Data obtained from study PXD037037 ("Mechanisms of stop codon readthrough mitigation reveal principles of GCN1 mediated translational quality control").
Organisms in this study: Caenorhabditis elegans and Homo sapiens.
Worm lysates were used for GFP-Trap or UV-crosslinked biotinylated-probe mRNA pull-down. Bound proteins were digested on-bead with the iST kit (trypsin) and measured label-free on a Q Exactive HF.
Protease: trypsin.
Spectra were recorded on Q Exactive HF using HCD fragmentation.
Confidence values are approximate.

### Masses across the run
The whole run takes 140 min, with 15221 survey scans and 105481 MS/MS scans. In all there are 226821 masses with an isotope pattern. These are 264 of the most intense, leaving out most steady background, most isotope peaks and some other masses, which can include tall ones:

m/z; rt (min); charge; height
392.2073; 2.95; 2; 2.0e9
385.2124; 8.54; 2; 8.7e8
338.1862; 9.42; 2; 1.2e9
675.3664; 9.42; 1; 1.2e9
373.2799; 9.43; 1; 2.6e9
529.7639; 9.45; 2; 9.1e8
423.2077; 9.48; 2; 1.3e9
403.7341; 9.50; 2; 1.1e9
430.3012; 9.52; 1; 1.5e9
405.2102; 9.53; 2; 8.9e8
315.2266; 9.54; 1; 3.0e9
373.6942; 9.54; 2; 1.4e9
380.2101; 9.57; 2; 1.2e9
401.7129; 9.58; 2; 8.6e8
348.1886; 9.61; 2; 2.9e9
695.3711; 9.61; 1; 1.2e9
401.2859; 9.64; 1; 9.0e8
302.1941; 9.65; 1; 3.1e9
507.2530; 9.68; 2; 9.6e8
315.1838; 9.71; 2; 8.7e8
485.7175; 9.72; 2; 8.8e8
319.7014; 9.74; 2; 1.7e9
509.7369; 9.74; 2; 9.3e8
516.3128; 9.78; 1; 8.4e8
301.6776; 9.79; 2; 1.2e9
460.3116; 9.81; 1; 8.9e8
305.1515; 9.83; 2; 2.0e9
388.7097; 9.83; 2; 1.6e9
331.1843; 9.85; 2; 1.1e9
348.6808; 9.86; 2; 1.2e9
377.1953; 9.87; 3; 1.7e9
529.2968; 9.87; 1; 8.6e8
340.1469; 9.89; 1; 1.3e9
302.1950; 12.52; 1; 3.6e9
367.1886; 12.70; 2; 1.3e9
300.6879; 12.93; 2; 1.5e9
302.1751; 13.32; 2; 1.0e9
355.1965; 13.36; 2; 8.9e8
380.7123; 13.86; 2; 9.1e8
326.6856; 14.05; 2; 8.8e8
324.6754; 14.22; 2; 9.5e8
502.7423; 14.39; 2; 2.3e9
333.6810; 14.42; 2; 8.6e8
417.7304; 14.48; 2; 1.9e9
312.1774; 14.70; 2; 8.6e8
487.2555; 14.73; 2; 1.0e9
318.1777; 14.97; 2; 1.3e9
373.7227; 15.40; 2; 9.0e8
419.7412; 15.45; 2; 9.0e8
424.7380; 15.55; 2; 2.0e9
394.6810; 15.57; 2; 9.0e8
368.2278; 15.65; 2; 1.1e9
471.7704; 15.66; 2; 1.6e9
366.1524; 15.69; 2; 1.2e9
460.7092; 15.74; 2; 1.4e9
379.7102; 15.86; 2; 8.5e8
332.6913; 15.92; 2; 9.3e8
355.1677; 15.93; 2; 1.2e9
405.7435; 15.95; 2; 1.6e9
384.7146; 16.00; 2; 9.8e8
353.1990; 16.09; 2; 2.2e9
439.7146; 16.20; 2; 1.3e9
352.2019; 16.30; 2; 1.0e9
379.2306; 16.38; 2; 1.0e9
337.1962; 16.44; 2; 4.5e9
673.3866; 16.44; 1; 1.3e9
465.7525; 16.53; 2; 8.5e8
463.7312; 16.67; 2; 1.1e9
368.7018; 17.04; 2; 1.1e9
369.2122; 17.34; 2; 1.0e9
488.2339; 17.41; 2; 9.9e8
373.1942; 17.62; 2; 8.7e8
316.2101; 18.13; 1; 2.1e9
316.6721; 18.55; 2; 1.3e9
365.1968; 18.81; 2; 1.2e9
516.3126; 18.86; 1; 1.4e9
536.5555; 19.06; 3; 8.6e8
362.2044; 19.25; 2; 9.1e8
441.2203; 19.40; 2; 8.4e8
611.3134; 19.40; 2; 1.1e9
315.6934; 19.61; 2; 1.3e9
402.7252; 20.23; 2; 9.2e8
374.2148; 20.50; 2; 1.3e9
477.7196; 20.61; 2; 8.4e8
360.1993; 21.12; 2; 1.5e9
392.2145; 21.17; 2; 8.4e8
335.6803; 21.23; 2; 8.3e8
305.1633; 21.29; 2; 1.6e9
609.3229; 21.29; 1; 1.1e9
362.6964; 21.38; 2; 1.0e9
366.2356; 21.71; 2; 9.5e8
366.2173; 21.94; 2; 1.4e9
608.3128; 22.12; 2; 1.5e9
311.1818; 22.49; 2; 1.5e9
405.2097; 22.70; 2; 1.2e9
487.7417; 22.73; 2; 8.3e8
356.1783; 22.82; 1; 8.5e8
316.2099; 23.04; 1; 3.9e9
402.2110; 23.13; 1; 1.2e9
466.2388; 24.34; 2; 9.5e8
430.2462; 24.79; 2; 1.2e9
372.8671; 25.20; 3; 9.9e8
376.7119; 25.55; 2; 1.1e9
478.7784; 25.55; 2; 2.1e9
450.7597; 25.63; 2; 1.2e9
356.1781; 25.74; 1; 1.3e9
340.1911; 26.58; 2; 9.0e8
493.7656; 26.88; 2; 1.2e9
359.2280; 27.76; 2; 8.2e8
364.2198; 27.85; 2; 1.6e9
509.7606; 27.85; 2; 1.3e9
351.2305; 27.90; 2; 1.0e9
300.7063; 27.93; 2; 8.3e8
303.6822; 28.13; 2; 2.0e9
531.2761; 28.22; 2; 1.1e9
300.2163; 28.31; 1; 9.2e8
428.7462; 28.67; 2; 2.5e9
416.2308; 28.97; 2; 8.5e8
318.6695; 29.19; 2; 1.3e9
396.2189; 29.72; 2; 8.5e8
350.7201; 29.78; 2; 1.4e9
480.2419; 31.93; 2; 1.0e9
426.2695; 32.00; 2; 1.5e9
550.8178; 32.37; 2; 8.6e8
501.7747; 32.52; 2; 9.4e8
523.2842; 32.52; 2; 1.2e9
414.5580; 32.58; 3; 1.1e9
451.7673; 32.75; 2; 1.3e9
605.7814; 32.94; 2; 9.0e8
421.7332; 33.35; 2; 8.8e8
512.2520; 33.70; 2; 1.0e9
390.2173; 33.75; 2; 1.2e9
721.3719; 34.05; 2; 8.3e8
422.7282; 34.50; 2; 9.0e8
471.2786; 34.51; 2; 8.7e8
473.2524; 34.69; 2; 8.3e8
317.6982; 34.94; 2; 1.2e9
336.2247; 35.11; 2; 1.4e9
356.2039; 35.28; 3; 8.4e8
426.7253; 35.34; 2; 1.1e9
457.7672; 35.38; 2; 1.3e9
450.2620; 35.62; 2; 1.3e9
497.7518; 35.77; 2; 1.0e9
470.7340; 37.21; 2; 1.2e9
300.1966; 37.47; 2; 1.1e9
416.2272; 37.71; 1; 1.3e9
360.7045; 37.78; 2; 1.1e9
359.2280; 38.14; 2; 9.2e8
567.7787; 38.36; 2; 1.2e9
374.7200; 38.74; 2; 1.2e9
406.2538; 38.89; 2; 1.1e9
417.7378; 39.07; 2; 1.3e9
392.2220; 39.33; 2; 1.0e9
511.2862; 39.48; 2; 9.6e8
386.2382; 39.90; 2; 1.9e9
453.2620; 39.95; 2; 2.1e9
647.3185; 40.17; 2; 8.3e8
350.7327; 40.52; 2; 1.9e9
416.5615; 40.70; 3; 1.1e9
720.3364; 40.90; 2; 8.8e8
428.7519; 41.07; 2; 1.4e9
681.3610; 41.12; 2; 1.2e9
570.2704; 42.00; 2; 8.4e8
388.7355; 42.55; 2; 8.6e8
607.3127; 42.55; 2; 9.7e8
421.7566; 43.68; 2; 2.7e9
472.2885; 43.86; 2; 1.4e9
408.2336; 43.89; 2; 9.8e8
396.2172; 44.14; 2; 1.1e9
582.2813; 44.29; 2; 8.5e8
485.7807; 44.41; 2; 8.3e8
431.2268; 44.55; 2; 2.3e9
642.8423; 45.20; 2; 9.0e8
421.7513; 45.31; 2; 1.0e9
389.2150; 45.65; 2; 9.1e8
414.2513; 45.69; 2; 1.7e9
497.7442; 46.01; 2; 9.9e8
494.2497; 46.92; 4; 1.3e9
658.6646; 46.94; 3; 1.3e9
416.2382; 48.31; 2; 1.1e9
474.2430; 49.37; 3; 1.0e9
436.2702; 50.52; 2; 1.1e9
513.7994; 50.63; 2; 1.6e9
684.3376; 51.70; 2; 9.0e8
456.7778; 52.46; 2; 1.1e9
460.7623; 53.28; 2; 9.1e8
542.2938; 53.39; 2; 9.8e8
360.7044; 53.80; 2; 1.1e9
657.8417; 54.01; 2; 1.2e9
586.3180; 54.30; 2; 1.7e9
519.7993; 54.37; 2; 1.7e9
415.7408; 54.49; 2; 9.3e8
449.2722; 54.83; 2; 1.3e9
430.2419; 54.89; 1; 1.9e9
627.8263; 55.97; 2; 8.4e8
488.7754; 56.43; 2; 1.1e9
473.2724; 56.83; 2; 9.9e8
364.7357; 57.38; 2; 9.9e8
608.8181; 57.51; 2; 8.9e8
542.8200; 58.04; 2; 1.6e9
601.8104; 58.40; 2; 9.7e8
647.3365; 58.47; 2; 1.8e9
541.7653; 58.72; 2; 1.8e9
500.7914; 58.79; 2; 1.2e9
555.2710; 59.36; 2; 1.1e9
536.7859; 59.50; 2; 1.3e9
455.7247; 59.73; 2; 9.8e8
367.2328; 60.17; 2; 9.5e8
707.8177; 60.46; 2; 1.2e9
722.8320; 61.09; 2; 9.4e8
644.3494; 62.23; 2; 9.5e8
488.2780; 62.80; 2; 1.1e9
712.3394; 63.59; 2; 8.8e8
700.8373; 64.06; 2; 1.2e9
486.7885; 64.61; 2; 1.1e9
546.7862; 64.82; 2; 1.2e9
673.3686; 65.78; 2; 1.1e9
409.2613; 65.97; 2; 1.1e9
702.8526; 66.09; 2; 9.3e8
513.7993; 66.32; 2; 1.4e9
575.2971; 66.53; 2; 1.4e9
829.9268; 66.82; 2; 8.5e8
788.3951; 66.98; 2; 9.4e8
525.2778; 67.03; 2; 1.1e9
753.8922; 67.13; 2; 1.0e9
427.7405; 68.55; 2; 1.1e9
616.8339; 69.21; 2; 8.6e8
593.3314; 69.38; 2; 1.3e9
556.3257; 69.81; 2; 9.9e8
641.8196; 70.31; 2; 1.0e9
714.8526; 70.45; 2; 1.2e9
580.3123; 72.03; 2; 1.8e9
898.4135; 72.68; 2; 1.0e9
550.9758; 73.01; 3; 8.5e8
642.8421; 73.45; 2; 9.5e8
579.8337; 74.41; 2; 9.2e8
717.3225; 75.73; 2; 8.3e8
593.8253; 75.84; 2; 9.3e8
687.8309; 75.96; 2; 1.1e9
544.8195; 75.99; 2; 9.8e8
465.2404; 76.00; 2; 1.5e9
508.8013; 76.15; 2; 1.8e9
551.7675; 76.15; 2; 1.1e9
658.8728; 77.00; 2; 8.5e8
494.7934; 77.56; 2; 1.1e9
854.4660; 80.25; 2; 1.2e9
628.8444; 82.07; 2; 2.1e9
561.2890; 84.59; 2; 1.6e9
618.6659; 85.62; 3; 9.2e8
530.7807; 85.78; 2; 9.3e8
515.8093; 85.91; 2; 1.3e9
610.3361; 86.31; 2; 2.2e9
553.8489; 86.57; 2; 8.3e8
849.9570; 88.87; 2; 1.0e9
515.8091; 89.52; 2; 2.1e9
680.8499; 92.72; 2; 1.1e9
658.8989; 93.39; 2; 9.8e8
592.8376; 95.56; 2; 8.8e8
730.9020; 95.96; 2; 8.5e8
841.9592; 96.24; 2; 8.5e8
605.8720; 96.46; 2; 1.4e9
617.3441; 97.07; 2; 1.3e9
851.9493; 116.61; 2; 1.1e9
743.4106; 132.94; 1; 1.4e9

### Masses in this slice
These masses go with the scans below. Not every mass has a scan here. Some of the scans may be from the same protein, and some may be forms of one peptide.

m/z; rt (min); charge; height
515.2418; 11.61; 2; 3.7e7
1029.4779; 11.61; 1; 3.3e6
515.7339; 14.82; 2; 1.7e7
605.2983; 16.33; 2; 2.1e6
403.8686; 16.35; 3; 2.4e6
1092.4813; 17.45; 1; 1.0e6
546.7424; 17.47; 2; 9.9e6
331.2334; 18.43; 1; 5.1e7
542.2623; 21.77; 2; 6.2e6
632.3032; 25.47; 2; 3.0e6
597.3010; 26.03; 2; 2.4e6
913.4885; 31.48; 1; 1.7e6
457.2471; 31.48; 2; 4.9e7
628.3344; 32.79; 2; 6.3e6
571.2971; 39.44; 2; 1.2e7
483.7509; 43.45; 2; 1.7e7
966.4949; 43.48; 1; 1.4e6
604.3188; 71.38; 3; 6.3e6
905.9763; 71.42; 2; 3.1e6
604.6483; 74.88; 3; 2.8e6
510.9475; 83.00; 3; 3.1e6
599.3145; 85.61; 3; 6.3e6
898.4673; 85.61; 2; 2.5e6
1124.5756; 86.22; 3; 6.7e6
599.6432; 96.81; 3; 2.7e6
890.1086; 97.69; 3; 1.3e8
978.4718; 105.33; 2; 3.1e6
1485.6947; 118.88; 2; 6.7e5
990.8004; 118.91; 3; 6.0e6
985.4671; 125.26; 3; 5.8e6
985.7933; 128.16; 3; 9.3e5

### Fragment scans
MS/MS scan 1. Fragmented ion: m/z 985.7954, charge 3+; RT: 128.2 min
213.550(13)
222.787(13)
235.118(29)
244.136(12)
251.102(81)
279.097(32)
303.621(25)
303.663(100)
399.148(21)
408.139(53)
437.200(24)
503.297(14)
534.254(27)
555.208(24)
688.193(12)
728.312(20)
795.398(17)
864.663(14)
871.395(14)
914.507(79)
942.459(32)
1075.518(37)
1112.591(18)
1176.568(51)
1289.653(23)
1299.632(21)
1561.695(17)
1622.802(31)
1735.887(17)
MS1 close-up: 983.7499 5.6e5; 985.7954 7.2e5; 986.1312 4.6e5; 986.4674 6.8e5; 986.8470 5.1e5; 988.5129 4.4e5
Possible identities:
  DYEFMWNPHLGYILTC[Carbamidomethyl]PSN[Deamidated]LGTGLR (80%)
Protein: Creatine kinase B-type (CKB, P12277, Homo sapiens), if the peptide is right
Fragment assignments: y5 (503.30); y10 (1075.52); y11 (1176.57); y12 (1289.65); y15 (1622.80); y16 (1735.89); b2 (279.10); b3 (408.14); b4 (555.21); a2 (251.10); int. PH (235.12)

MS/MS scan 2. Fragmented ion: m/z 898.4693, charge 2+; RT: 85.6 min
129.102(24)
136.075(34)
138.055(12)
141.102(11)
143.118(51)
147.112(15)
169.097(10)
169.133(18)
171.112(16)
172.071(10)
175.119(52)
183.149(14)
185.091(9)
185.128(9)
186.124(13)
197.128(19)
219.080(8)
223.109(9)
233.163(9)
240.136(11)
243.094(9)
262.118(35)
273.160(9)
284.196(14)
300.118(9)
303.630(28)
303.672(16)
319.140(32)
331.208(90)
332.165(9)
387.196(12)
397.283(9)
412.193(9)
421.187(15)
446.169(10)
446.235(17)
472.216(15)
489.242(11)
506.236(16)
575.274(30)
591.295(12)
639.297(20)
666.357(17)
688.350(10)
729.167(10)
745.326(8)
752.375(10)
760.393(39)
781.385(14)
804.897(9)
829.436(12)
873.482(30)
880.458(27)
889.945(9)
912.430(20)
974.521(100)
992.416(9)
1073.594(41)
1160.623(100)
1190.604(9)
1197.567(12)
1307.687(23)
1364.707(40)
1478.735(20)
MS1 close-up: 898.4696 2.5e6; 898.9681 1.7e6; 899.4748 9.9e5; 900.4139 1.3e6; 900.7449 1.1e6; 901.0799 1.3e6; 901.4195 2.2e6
Possible identities:
  GIFNGFSVTLK[Carbamidomethyl]EDGVR (90%)
Protein: Solute carrier family 25 member 3 (SLC25A3, Q00325, Homo sapiens)
Fragment assignments: y1 (175.12); y3 (331.21); y4 (446.24); y5 (575.27); y6 (760.39); y7 (873.48); y8 (974.52); y9 (1073.59); y10 (1160.62); y11 (1307.69); y12 (1364.71); y13 (1478.74); b2 (171.11); b5 (489.24); y14-NH3^2 (804.90); b5-NH3 (472.22); a2 (143.12); precursor-NH3^2 (889.95); int. NG (172.07); int. FN (262.12); int. FNG (319.14)

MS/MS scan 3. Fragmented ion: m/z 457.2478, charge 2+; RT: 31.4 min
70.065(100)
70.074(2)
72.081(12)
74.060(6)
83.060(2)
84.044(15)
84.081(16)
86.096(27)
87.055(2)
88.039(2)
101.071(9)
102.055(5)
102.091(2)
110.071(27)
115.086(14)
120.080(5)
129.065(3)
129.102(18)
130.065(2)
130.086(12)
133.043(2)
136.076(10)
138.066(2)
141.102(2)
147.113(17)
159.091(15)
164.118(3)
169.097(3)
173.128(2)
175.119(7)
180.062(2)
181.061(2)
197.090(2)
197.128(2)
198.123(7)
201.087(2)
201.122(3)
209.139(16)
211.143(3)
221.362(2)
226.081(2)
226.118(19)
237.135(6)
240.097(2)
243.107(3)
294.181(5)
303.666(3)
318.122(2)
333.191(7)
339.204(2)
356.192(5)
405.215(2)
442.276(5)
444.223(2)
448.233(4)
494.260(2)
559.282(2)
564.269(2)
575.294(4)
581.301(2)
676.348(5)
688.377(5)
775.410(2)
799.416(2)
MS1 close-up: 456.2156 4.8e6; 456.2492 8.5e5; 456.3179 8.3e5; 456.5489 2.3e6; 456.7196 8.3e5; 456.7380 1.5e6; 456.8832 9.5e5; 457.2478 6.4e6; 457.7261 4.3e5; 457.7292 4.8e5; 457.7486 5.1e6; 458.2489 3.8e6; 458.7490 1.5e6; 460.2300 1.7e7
Possible identities:
  PQINQWK (85%)
Protein: RNA-binding protein 28 (RBM28, Q9NW13, Homo sapiens)
Fragment assignments: y1 (147.11); y2 (333.19); y4 (575.29); y5 (688.38); b2 (226.12); b3 (339.20); b5 (581.30); y1-H2O (129.10); y1-NH3 (130.09); y3-NH3 (444.22); y6-NH3 (799.42); a2 (198.12); int. NQ (243.11); int. QIN (356.19); immonium P (70.07); immonium Q-NH3 (84.04); immonium K-NH3 (84.08); immonium L/I (86.10); immonium N (87.06); immonium Q (101.07); immonium W (159.09)

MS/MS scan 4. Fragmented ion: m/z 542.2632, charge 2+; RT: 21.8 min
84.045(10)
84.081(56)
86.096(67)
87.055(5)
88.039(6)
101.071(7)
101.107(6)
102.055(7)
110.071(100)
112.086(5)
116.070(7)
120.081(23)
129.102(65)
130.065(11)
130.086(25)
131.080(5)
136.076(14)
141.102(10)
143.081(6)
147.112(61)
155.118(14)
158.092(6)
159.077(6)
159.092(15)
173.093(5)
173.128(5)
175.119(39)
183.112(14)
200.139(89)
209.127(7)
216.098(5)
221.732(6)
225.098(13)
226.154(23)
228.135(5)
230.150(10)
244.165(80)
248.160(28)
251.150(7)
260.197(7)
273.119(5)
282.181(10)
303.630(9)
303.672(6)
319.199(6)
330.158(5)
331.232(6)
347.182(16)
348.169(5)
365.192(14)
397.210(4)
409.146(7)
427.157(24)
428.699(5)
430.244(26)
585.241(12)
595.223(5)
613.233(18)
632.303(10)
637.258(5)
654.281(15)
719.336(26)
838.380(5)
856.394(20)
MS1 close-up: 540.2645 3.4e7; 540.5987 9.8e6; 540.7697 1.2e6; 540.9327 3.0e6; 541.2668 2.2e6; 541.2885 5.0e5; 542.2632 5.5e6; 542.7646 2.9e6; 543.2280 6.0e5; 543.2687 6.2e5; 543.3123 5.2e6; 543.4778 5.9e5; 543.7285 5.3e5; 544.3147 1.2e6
Possible identities:
  NIHSSDWPK (99%)
Protein: RNA transcription, translation and transport factor protein (RTRAF, Q9Y224, Homo sapiens)
Fragment assignments: y1 (147.11); y2 (244.17); y3 (430.24); y5 (632.30); y6 (719.34); y7 (856.39); y7^2 (428.70); b2 (228.14); b3 (365.19); b6 (654.28); y1-H2O (129.10); y1-NH3 (130.09); y2-H2O (226.15); y7-H2O (838.38); b3-H2O (347.18); b3-NH3 (348.17); b6-NH3 (637.26); a1 (87.06); a2 (200.14); int. HS (225.10); int. IH (251.15); int. HSSD (427.16); immonium K-NH3 (84.08); immonium L/I (86.10); immonium D (88.04); immonium K (101.11); immonium H (110.07); immonium W (159.09)

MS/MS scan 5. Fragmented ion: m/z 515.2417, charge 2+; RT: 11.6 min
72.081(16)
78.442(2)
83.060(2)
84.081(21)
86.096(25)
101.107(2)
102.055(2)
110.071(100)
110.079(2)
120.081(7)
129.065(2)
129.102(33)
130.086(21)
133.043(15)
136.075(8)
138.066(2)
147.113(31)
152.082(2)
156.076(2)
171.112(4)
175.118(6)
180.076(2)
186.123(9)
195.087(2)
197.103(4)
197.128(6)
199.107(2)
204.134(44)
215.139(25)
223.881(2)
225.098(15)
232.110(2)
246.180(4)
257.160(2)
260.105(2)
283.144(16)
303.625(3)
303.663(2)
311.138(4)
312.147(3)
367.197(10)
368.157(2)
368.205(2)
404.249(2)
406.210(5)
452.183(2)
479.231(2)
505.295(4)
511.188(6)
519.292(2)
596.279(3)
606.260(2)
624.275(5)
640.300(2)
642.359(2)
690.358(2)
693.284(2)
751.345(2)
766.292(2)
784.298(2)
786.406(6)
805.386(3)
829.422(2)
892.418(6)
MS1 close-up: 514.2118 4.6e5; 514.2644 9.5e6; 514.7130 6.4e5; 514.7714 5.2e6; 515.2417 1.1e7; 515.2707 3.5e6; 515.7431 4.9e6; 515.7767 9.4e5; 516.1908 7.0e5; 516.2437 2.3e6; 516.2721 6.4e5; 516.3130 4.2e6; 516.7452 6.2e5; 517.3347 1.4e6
Possible identities:
  HSDGNLC[Carbamidomethyl]VK (99%)
Protein: Signal recognition particle 9 kDa protein (SRP9, P49458, Homo sapiens)
Fragment assignments: y1 (147.11); y2 (246.18); y3 (406.21); y4 (519.29); y6 (690.36); y7 (805.39); y8 (892.42); b2 (225.10); b5 (511.19); b6 (624.28); b7 (784.30); y1-H2O (129.10); y1-NH3 (130.09); b6-H2O (606.26); b7-H2O (766.29); a2 (197.10); a6 (596.28); int. C[Carbamidomethyl]V-CO (232.11); int. C[Carbamidomethyl]V (260.11); immonium V (72.08); immonium K-NH3 (84.08); immonium L/I (86.10); immonium K (101.11); immonium H (110.07); immonium C(cam) (133.04)

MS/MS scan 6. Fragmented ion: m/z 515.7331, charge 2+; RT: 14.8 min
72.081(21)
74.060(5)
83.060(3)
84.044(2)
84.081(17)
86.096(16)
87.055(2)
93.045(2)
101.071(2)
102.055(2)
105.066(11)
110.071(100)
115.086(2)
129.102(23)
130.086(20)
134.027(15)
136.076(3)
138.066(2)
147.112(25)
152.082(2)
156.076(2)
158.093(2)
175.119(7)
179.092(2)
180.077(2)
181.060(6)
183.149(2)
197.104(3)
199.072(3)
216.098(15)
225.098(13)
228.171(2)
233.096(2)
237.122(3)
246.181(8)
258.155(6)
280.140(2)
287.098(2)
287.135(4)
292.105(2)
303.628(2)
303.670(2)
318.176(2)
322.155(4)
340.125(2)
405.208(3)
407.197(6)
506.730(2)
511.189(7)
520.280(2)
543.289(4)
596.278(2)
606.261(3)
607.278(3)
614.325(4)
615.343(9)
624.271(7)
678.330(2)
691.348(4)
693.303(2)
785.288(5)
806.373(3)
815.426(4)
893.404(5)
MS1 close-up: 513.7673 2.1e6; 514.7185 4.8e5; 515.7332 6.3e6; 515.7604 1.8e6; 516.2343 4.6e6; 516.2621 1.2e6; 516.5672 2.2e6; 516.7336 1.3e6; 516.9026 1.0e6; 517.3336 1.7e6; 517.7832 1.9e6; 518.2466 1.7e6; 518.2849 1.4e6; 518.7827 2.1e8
Possible identities: unassigned

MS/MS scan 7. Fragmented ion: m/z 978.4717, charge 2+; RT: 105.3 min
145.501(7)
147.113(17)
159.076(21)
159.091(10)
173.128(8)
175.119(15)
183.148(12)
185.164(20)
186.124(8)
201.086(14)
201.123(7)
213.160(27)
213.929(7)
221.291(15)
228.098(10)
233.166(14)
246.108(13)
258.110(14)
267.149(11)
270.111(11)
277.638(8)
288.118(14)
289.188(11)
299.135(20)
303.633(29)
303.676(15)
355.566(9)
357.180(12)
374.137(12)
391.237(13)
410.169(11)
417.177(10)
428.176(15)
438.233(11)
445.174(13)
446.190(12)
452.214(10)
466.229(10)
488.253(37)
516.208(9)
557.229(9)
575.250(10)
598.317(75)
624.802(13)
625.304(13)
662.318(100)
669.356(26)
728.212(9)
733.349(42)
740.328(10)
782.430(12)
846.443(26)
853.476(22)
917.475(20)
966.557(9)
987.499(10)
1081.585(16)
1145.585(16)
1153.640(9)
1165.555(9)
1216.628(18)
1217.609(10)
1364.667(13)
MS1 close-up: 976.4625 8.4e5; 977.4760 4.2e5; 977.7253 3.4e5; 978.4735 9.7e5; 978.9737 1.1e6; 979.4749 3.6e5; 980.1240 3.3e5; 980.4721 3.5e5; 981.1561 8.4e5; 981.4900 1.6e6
Possible identities:
  SASAEFFADIALAPM[Oxidation]EAAK (99%)
Protein: Solute carrier family 25 member 3 (SLC25A3, Q00325, Homo sapiens)
Fragment assignments: y1 (147.11); y3 (289.19); y6 (662.32); y7 (733.35); y8 (846.44); y9 (917.48); y11 (1145.59); y12 (1216.63); b2 (159.08); b3 (246.11); b5 (446.19); b7 (740.33); y2-NH3 (201.12); y6-CH4SO (598.32); y7-CH4SO (669.36); y9-CH4SO (853.48); y10-CH4SO (966.56); y11-CH4SO (1081.59); b3-H2O (228.10); b4-H2O (299.14); b5-H2O (428.18); b6-H2O (575.25); int. SAE (288.12); int. PM[Oxidation]E (374.14); int. APM[Oxidation]E (445.17); int. PM[Oxidation]EAA (516.21)

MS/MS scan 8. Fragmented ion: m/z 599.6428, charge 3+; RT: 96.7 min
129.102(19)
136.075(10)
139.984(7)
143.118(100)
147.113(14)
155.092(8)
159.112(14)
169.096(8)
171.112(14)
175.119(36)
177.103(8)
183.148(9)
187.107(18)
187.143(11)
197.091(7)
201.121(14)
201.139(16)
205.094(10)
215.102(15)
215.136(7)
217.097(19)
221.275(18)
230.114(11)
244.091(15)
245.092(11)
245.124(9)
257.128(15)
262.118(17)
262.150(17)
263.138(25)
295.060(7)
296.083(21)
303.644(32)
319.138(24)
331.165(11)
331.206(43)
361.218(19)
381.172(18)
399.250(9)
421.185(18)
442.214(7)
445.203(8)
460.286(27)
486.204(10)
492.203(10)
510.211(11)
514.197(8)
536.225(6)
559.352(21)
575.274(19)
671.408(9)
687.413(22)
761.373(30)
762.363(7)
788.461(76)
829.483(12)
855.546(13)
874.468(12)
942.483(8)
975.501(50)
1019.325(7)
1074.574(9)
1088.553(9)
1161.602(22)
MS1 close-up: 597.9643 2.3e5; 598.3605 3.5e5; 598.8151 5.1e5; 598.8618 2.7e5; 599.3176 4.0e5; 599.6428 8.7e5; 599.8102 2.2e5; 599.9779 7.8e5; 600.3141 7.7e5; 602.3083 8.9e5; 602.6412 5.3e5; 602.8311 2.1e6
Relative to scan 2, this peptide measures about 0.98 Da heavier. Recurring here: scan 2's b2, y1, y3 and y5. Moved by the same mass: scan 2's y6 to 761.37, y7 to 874.47, y8 to 975.50, y9 to 1074.57, y10 to 1161.60.
Possible identities:
  GIFNGFSVTLK[Carboxymethyl]EDGVR (75%)
Protein: Solute carrier family 25 member 3 (SLC25A3, Q00325, Homo sapiens), if the peptide is right
Fragment assignments: y1 (175.12); y3 (331.21); y5 (575.27); y6 (761.37); y7 (874.47); y8 (975.50); y9 (1074.57); y10 (1161.60); b2 (171.11); b14^2 (762.36); a2 (143.12); int. FNG (319.14)

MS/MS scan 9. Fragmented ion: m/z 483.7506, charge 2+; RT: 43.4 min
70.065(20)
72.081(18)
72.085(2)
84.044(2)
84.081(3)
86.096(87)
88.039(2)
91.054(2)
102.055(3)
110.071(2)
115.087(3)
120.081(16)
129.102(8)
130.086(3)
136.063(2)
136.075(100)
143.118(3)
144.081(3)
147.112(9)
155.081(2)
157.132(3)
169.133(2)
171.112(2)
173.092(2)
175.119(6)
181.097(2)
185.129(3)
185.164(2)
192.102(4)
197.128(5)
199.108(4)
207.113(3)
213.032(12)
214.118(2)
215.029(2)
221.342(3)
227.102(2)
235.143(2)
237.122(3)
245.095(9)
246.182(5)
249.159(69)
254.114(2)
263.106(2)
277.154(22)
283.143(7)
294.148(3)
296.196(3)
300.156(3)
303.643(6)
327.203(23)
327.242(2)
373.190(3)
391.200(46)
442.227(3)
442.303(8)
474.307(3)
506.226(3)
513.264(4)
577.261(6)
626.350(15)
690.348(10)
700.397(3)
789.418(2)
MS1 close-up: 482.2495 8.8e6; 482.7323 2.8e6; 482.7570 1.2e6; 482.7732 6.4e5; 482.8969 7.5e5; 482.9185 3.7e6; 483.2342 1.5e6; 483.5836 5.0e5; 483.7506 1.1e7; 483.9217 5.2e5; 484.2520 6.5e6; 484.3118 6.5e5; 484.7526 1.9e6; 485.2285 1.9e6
Possible identities:
  LYLADPM[Oxidation]K (99%)
Protein: Signal recognition particle 9 kDa protein (SRP9, P49458, Homo sapiens)
Fragment assignments: y1 (147.11); y2 (294.15); y3 (391.20); y4 (506.23); y5 (577.26); y6 (690.35); b2 (277.15); y1-H2O (129.10); y1-NH3 (130.09); y3-CH4SO (327.20); y3-H2O (373.19); y4-CH4SO (442.23); y5-CH4SO (513.26); y6-CH4SO (626.35); y7-CH4SO (789.42); a2 (249.16); int. LA-CO (157.13); int. LA (185.13); int. PM[Oxidation] (245.10); int. LAD (300.16); immonium P (70.07); immonium K-NH3 (84.08); immonium L/I (86.10); immonium D (88.04); immonium Y (136.08)

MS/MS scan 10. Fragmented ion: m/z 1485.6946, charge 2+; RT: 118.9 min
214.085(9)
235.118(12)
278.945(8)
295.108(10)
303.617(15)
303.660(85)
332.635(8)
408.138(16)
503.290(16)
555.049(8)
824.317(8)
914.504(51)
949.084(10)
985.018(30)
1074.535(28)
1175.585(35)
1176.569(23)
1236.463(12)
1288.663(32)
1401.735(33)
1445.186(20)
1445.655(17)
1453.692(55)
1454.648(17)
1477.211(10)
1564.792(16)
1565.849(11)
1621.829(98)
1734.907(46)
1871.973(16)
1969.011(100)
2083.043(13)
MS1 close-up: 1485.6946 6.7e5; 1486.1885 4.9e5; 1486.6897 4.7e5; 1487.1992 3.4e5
Possible identities:
  DYEFM[Oxidation]WNPHLGYILTC[Carbamidomethyl]PSNLGTGLR (99%)
Protein: Creatine kinase B-type (CKB, P12277, Homo sapiens)
Fragment assignments: y5 (503.29); y9 (914.50); y10 (1074.54); y11 (1175.59); y12 (1288.66); y13 (1401.74); y14 (1564.79); y15 (1621.83); y16 (1734.91); y17 (1871.97); y18 (1969.01); y18^2 (985.02); y19 (2083.04); b3 (408.14); b9 (1236.46); b6-CH4SO (824.32); precursor-CH4SO^2 (1453.69); int. PH (235.12); int. FM[Oxidation] (295.11)

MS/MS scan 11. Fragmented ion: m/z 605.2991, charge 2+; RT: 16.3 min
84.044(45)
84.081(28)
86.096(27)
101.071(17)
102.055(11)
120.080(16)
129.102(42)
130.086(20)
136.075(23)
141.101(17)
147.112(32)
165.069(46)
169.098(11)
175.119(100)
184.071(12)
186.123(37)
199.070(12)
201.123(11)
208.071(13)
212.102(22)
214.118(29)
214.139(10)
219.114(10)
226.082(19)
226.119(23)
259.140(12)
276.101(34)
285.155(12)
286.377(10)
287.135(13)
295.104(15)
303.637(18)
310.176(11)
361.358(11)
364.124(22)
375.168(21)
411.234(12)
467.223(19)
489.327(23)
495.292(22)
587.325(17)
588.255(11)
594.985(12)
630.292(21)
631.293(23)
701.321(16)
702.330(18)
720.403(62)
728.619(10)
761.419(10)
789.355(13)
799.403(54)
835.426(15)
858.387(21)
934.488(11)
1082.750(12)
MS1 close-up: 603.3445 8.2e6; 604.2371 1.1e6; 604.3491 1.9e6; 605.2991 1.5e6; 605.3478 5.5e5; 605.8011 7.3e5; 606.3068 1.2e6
Possible identities:
  M[Oxidation]QVDPQK[Carbamidomethyl]YK (90%)
Protein: Solute carrier family 25 member 3 (SLC25A3, Q00325, Homo sapiens)
Fragment assignments: y1 (147.11); y2 (310.18); y3 (495.29); y5 (720.40); y6 (835.43); y7 (934.49); b2 (276.10); b3 (375.17); y1-H2O (129.10); y1-NH3 (130.09); b2-CH4SO (212.10); int. PQK[Carbamidomethyl] (411.23); immonium Q-NH3 (84.04); immonium K-NH3 (84.08); immonium Q (101.07); immonium Y (136.08)

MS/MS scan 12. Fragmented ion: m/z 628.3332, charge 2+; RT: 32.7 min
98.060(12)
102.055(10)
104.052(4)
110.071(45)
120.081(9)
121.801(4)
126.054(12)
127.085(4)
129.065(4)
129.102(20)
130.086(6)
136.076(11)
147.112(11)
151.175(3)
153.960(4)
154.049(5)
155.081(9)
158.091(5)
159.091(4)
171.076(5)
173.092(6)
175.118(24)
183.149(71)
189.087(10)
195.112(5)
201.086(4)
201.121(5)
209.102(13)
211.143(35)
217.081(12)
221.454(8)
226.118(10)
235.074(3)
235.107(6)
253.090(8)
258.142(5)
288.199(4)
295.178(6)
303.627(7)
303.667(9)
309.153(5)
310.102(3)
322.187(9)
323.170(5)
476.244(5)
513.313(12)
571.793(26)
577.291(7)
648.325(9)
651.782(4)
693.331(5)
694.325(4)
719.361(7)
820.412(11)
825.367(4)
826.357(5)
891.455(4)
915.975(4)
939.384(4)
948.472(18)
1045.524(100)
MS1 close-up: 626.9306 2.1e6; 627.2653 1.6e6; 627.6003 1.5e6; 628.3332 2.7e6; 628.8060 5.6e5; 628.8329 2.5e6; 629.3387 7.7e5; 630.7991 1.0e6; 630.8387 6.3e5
Possible identities:
  LPPGATAATATER (99%)
Protein: Zinc finger protein 771 (ZNF771, Q7L3S4, Homo sapiens)
Fragment assignments: y1 (175.12); y4 (476.24); y5 (577.29); y6 (648.33); y7 (719.36); y8 (820.41); y9 (891.46); y10 (948.47); y11 (1045.52); y12^2 (571.79); b2 (211.14); y1-NH3 (158.09); a2 (183.15); int. PG-CO (127.09); int. GA (129.07); int. PG (155.08); int. AT (173.09); int. PP (195.11); int. PGA (226.12); int. PPGA (323.17); immonium E (102.06)

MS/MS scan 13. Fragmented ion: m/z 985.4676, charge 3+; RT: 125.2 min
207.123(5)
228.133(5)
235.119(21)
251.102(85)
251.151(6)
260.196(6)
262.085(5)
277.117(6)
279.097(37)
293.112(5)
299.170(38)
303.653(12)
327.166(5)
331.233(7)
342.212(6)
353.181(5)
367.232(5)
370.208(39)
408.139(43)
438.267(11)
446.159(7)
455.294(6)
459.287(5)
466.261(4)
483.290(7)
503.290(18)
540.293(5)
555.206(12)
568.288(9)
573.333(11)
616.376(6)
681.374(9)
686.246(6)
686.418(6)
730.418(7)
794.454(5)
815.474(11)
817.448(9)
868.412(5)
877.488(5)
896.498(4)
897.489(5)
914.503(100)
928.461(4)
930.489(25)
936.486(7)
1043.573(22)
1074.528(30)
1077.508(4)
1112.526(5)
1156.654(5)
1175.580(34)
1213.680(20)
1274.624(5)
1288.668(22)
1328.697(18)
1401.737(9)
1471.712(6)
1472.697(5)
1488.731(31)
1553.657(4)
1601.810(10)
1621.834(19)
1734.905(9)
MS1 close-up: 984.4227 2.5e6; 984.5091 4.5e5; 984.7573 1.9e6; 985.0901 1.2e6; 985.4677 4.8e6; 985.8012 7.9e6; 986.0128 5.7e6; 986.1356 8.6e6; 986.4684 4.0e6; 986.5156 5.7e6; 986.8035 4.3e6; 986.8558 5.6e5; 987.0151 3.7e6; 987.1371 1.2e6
Against scan 10, this peptide measures about 15.99 Da lighter. The peaks in common include that scan's y5, y9, y10, y11, y12, y13, y15 and y16.
Possible identities:
  DYEFMWNPHLGYILTC[Carbamidomethyl]PSNLGTGLR (99%)
Protein: Creatine kinase B-type (CKB, P12277, Homo sapiens)
Fragment assignments: y5 (503.29); y6 (616.38); y7 (730.42); y8 (817.45); y9 (914.50); y10 (1074.53); y11 (1175.58); y12 (1288.67); y13 (1401.74); y15 (1621.83); y16 (1734.91); y17^2 (936.49); b2 (279.10); b3 (408.14); b4 (555.21); b5 (686.25); b12 (1553.66); y9-H2O (896.50); y9-NH3 (897.49); a2 (251.10); int. PH-CO (207.12); int. NL (228.13); int. PH (235.12); int. HL (251.15); int. TC[Carbamidomethyl] (262.09); int. EF (277.12); int. YE (293.11); int. PHLGY (568.29); int. PHLGYI (681.37)

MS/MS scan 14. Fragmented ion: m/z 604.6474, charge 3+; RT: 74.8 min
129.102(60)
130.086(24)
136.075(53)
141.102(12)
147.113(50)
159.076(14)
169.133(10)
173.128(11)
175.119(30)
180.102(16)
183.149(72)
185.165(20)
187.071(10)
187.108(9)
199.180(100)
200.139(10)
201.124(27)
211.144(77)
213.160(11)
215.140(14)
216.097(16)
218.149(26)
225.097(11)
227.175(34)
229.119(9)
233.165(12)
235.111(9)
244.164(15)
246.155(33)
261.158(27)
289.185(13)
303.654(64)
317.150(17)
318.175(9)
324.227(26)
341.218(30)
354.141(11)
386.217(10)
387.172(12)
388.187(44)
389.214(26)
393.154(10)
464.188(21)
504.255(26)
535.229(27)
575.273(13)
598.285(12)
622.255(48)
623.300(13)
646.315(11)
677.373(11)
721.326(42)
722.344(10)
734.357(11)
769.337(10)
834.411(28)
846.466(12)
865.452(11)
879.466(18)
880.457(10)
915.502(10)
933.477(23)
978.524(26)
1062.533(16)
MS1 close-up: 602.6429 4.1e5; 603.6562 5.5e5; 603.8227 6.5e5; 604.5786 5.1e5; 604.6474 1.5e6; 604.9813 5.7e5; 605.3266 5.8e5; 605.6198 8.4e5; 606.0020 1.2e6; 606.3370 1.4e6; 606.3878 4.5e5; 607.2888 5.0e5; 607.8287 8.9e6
Possible identities: none found

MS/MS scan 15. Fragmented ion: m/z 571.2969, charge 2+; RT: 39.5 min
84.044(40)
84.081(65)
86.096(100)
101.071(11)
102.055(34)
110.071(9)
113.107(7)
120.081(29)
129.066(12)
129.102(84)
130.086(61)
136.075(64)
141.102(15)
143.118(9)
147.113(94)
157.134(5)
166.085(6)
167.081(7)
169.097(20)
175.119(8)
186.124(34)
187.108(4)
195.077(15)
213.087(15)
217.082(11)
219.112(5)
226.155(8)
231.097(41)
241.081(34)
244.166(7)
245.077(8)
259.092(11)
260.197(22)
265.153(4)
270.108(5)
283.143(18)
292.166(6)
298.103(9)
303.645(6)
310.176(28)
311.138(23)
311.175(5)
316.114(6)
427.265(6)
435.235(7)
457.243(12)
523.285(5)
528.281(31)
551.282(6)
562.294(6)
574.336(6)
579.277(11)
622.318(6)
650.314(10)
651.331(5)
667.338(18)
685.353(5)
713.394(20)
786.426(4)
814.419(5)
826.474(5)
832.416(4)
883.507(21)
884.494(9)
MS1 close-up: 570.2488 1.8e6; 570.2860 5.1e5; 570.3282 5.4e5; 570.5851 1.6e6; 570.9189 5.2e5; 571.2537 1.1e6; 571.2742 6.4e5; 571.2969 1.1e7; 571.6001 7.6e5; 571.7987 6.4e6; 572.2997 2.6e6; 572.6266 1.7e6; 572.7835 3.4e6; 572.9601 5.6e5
Possible identities:
  EEGLK[Carbamidomethyl]AFYK (90%)
Protein: Solute carrier family 25 member 3 (SLC25A3, Q00325, Homo sapiens)
Fragment assignments: y1 (147.11); y2 (310.18); y3 (457.24); y4 (528.28); y5 (713.39); y6 (826.47); y7 (883.51); b2 (259.09); b3 (316.11); b6 (685.35); b7 (832.42); y1-H2O (129.10); y1-NH3 (130.09); y2-H2O (292.17); b2-H2O (241.08); b3-H2O (298.10); b6-H2O (667.34); a1 (102.06); a2 (231.10); precursor-H2O^2 (562.29); int. AF (219.11); int. FY-CO (283.14); int. FY (311.14); int. GLK[Carbamidomethyl]A (427.27); immonium E-H2O (84.04); immonium K-NH3 (84.08); immonium L/I (86.10); immonium F (120.08); immonium Y (136.08)

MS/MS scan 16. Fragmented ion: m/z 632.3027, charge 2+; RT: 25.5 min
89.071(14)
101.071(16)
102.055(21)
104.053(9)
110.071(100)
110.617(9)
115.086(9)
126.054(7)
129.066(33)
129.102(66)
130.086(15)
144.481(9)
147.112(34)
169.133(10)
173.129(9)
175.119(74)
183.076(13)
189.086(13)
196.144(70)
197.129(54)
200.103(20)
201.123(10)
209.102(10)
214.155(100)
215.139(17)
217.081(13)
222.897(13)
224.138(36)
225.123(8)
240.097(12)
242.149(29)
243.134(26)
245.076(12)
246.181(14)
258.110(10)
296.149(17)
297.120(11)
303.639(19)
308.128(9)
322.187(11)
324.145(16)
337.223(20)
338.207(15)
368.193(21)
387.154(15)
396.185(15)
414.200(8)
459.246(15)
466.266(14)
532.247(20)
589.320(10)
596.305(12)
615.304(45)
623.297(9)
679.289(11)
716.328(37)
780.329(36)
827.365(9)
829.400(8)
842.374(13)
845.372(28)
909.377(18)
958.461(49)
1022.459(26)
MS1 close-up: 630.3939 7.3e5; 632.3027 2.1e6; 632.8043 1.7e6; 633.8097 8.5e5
Possible identities:
  QILETM[Oxidation]QNDR (99%)
Protein: Golgin subfamily A member 2 (GOLGA2, Q08379, Homo sapiens)
Fragment assignments: y1 (175.12); y4 (532.25); y5 (679.29); y6 (780.33); y7 (909.38); y8 (1022.46); b2 (242.15); y6-CH4SO (716.33); y7-CH4SO (845.37); y8-CH4SO (958.46); b2-H2O (224.14); b2-NH3 (225.12); b3-H2O (337.22); b3-NH3 (338.21); b4-H2O (466.27); a1 (101.07); a2 (214.16); precursor-H2O^2 (623.30); immonium E (102.06); immonium M (104.05)

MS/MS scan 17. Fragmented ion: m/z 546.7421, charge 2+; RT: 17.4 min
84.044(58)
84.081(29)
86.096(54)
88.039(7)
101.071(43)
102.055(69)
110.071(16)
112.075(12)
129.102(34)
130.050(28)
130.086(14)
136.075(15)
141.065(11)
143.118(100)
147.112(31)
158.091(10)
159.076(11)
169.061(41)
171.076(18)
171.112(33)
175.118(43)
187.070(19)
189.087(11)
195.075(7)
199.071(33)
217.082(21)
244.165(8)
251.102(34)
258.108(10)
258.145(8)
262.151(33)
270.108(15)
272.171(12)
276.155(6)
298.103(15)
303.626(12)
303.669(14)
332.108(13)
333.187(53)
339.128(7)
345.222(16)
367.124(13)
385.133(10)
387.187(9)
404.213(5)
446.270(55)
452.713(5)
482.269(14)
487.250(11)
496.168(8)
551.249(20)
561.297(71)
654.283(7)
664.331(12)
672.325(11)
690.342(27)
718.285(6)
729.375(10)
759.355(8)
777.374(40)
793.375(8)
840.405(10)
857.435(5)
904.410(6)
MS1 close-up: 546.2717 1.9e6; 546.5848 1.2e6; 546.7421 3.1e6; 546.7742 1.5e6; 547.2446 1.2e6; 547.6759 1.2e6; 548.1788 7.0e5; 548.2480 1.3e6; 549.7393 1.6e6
Possible identities:
  EGESEDLASR (99%)
Protein: Golgin subfamily A member 2 (GOLGA2, Q08379, Homo sapiens)
Fragment assignments: y1 (175.12); y2 (262.15); y3 (333.19); y4 (446.27); y5 (561.30); y6 (690.34); y7 (777.37); b2 (187.07); y1-NH3 (158.09); y6-H2O (672.33); y7-H2O (759.36); b2-H2O (169.06); b3-H2O (298.10); b4-H2O (385.13); a1 (102.06); a2 (159.08); int. ES-CO (189.09); int. ES-H2O (199.07); int. ES (217.08); int. SED (332.11); int. DLAS (387.19); immonium E-H2O (84.04); immonium L/I (86.10); immonium D (88.04)

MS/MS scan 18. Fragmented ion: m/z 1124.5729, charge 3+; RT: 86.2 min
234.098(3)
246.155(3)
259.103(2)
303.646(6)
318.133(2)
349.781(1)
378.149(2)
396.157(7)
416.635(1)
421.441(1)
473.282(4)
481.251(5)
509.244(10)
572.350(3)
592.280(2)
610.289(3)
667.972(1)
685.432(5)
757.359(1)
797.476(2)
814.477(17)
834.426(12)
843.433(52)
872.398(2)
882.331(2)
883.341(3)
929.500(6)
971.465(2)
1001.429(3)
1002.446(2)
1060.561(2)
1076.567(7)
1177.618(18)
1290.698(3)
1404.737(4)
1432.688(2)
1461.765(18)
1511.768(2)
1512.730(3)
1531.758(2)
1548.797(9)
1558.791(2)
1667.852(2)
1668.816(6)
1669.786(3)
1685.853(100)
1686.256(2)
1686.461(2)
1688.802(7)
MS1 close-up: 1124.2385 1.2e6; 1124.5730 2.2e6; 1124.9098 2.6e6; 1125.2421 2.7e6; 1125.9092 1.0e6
Possible identities: unknown

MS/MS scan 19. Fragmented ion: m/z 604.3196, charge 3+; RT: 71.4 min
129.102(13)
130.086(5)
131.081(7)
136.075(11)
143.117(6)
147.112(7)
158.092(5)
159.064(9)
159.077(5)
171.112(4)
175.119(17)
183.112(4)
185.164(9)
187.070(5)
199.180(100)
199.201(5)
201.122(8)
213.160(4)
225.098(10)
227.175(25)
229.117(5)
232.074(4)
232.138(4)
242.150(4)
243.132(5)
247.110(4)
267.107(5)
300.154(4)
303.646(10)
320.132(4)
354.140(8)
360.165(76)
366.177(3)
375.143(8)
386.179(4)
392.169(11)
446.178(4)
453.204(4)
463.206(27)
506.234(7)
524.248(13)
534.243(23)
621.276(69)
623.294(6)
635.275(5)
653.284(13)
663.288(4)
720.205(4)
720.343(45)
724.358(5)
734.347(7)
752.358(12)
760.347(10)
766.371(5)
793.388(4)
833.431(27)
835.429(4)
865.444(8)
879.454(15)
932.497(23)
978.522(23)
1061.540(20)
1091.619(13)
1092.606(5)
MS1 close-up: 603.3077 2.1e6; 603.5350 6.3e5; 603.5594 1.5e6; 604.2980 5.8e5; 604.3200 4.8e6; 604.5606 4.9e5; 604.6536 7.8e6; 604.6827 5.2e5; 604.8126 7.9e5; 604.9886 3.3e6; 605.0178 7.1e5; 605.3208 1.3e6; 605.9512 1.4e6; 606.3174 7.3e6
Possible identities:
  LIEGLSHEVIVSAAC[Carbamidomethyl]GR (99%)
Protein: Protein RCC2 (RCC2, Q9P258, Homo sapiens)
Fragment assignments: y1 (175.12); y2 (232.14); y3 (392.17); y4 (463.21); y5 (534.24); y6 (621.28); y7 (720.34); y8 (833.43); y9 (932.50); y10 (1061.54); b2 (227.18); b8 (879.45); b9 (978.52); y1-NH3 (158.09); y3-NH3 (375.14); y4-NH3 (446.18); a2 (199.18); int. SA-CO (131.08); int. GL-CO (143.12); int. SA (159.08); int. GL (171.11); int. LS-H2O (183.11); int. VI-CO (185.16); int. EG (187.07); int. LS (201.12); int. VI (213.16); int. SH (225.10); int. EV (229.12); int. AC[Carbamidomethyl] (232.07); int. IE (243.13); int. HE (267.11); int. IEG (300.15); int. SHE (354.14); int. HEV (366.18); int. SHEV (453.20)

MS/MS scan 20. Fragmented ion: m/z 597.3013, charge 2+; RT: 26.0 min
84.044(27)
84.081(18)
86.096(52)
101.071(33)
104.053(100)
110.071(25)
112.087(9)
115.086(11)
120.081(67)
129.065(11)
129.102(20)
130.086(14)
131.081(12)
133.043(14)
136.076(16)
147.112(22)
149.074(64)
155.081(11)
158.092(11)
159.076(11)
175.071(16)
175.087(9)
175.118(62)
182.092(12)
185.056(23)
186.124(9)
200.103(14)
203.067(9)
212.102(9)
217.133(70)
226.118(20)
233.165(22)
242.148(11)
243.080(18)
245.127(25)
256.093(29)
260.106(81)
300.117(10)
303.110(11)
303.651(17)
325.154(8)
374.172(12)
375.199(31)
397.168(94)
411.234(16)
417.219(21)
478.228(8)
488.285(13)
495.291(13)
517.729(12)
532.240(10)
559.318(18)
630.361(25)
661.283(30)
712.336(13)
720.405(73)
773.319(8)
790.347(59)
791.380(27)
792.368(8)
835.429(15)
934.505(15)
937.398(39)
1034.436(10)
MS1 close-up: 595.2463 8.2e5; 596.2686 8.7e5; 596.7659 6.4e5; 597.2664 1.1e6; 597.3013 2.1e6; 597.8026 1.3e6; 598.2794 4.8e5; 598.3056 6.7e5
Relative to scan 11, the neutral mass is about 16.00 Da lighter. The peaks in common include that scan's y1, y3, y5, y6 and y7. Shifted by that mass: that scan's b2 to 260.11.
Possible identities:
  MQVDPQK[Carbamidomethyl]YK (75%)
Protein: Solute carrier family 25 member 3 (SLC25A3, Q00325, Homo sapiens), if the peptide is right
Fragment assignments: y1 (147.11); y3 (495.29); y5 (720.41); y6 (835.43); y7 (934.51); b2 (260.11); y1-H2O (129.10); y1-NH3 (130.09); b2-NH3 (243.08); int. PQK[Carbamidomethyl] (411.23); immonium Q-NH3 (84.04); immonium K-NH3 (84.08); immonium Q (101.07); immonium M (104.05); immonium Y (136.08)

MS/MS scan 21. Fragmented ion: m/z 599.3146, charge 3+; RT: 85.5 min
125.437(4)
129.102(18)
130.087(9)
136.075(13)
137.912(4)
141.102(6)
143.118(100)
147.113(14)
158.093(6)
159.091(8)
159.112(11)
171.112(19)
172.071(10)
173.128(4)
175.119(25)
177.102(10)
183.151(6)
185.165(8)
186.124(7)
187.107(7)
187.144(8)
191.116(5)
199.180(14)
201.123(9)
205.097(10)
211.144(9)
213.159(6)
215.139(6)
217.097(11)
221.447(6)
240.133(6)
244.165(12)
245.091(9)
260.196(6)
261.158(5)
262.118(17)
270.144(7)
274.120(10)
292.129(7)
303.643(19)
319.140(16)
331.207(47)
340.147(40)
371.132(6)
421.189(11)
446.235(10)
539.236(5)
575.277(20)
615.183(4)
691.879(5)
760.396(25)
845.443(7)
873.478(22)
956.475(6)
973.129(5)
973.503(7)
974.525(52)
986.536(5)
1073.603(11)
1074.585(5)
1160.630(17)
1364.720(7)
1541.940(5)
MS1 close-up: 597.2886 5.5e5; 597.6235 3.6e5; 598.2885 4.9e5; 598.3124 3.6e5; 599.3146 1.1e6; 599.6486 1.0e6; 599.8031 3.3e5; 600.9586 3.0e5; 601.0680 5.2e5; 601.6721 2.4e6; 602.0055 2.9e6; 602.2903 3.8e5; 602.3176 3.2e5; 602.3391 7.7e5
Same neutral mass as scan 2, in a different charge state and at about the same time. Recurring here: that scan's y4, y5, y6, y7, y8, y9, y10 and y12.
Possible identities:
  GIFNGFSVTLK[Carbamidomethyl]EDGVR (75%)
Protein: Solute carrier family 25 member 3 (SLC25A3, Q00325, Homo sapiens), if the peptide is right
Fragment assignments: y1 (175.12); y3 (331.21); y4 (446.24); y5 (575.28); y6 (760.40); y7 (873.48); y8 (974.53); y9 (1073.60); y10 (1160.63); y12 (1364.72); b2 (171.11); y1-NH3 (158.09); a2 (143.12); int. SV-CO (159.11); int. NG (172.07); int. VT-CO (173.13); int. GF-CO (177.10); int. SV (187.11); int. TL-CO (187.14); int. VT (201.12); int. GF (205.10); int. TL (215.14); int. IF (261.16); int. FN (262.12); int. GFS-H2O (274.12); int. GFS (292.13); int. FNG (319.14)

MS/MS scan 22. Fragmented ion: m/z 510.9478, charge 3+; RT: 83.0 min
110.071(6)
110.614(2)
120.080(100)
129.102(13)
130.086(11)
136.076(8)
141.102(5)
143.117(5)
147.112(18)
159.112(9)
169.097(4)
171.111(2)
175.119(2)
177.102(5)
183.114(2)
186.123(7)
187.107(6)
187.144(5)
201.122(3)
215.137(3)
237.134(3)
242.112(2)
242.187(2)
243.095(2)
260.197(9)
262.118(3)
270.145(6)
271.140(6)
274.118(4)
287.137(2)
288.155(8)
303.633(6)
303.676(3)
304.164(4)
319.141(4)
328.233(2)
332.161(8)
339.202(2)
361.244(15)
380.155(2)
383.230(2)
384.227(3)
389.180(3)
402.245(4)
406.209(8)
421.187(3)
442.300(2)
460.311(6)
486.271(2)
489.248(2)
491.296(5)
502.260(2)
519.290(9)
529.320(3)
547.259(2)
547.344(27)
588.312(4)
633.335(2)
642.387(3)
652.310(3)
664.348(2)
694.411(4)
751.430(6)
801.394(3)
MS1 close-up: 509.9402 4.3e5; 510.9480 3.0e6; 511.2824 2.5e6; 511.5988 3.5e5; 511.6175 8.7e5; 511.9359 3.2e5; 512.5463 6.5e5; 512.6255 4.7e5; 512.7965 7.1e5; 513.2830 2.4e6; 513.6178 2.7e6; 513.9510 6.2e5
Possible identities:
  YK[Carbamidomethyl]GIFNGFSVTLK (50%)
  [Carbamidomethyl]-YKGIFNGFSVTLK (25%)
Same sequence; the site is what is uncertain.
Protein: Solute carrier family 25 member 3 (SLC25A3, Q00325, Homo sapiens), if the peptide is right
Fragment assignments, assuming the first: y1 (147.11); y2 (260.20); y3 (361.24); y4 (460.31); y5 (547.34); y6 (694.41); y7 (751.43); b3 (406.21); b4 (519.29); y1-H2O (129.10); y1-NH3 (130.09); y2-H2O (242.19); y4-H2O (442.30); b2-NH3 (332.16); b3-NH3 (389.18); b4-NH3 (502.26); a4 (491.30); int. GI-CO (143.12); int. SV-CO (159.11); int. SV-H2O (169.10); int. GI (171.11); int. VT-H2O (183.11); int. SV (187.11); int. TL-CO (187.14); int. VT (201.12); int. TL (215.14); int. FN (262.12); int. SVT-H2O (270.15); int. SVT (288.16); int. FNG (319.14); immonium F (120.08); immonium Y (136.08)

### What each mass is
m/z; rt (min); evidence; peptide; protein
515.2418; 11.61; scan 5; HSDGNLC[Carbamidomethyl]VK; SRP9
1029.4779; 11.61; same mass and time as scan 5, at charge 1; HSDGNLC[Carbamidomethyl]VK; SRP9
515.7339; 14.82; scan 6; not assigned; -
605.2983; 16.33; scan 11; M[Oxidation]QVDPQK[Carbamidomethyl]YK; SLC25A3
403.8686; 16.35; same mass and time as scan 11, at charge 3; M[Oxidation]QVDPQK[Carbamidomethyl]YK; SLC25A3
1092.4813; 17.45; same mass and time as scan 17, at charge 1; EGESEDLASR; GOLGA2
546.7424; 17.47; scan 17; EGESEDLASR; GOLGA2
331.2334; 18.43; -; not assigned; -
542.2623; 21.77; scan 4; NIHSSDWPK; RTRAF
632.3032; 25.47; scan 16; QILETM[Oxidation]QNDR; GOLGA2
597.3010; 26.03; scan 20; MQVDPQK[Carbamidomethyl]YK (uncertain); SLC25A3, if the peptide is right
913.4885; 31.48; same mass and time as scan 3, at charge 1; PQINQWK; RBM28
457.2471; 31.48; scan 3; PQINQWK; RBM28
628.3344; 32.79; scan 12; LPPGATAATATER; ZNF771
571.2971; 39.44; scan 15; EEGLK[Carbamidomethyl]AFYK; SLC25A3
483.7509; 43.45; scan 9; LYLADPM[Oxidation]K; SRP9
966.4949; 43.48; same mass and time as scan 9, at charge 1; LYLADPM[Oxidation]K; SRP9
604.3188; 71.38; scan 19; LIEGLSHEVIVSAAC[Carbamidomethyl]GR; RCC2
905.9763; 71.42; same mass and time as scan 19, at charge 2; LIEGLSHEVIVSAAC[Carbamidomethyl]GR; RCC2
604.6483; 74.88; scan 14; not assigned; -
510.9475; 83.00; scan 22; YK[Carbamidomethyl]GIFNGFSVTLK (uncertain); SLC25A3, if the peptide is right
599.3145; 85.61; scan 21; GIFNGFSVTLK[Carbamidomethyl]EDGVR (uncertain); SLC25A3, if the peptide is right
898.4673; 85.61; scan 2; GIFNGFSVTLK[Carbamidomethyl]EDGVR; SLC25A3
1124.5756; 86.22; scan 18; not assigned; -
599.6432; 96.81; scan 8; GIFNGFSVTLK[Carboxymethyl]EDGVR (uncertain); SLC25A3, if the peptide is right
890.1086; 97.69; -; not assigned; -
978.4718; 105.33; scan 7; SASAEFFADIALAPM[Oxidation]EAAK; SLC25A3
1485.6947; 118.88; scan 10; DYEFM[Oxidation]WNPHLGYILTC[Carbamidomethyl]PSNLGTGLR; CKB
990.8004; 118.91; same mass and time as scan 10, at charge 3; DYEFM[Oxidation]WNPHLGYILTC[Carbamidomethyl]PSNLGTGLR; CKB
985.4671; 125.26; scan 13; DYEFMWNPHLGYILTC[Carbamidomethyl]PSNLGTGLR; CKB
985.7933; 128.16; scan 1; DYEFMWNPHLGYILTC[Carbamidomethyl]PSN[Deamidated]LGTGLR (uncertain); CKB, if the peptide is right

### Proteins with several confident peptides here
- Scans 2, 7, 11 and 15: 4 peptides of Solute carrier family 25 member 3 (SLC25A3, Q00325, Homo sapiens). These scans cover residues 93-117, 169-187 and 210-218 of its 362 residues. Scans 8, 20, 21 and 22 may belong here too.
- Scans 5 and 9: 2 peptides of Signal recognition particle 9 kDa protein (SRP9, P49458, Homo sapiens). These scans cover residues 17-24 and 33-41 of its 86 residues.
- Scans 16 and 17: 2 peptides of Golgin subfamily A member 2 (GOLGA2, Q08379, Homo sapiens). These scans cover residues 248-257 and 523-532 of its 1002 residues.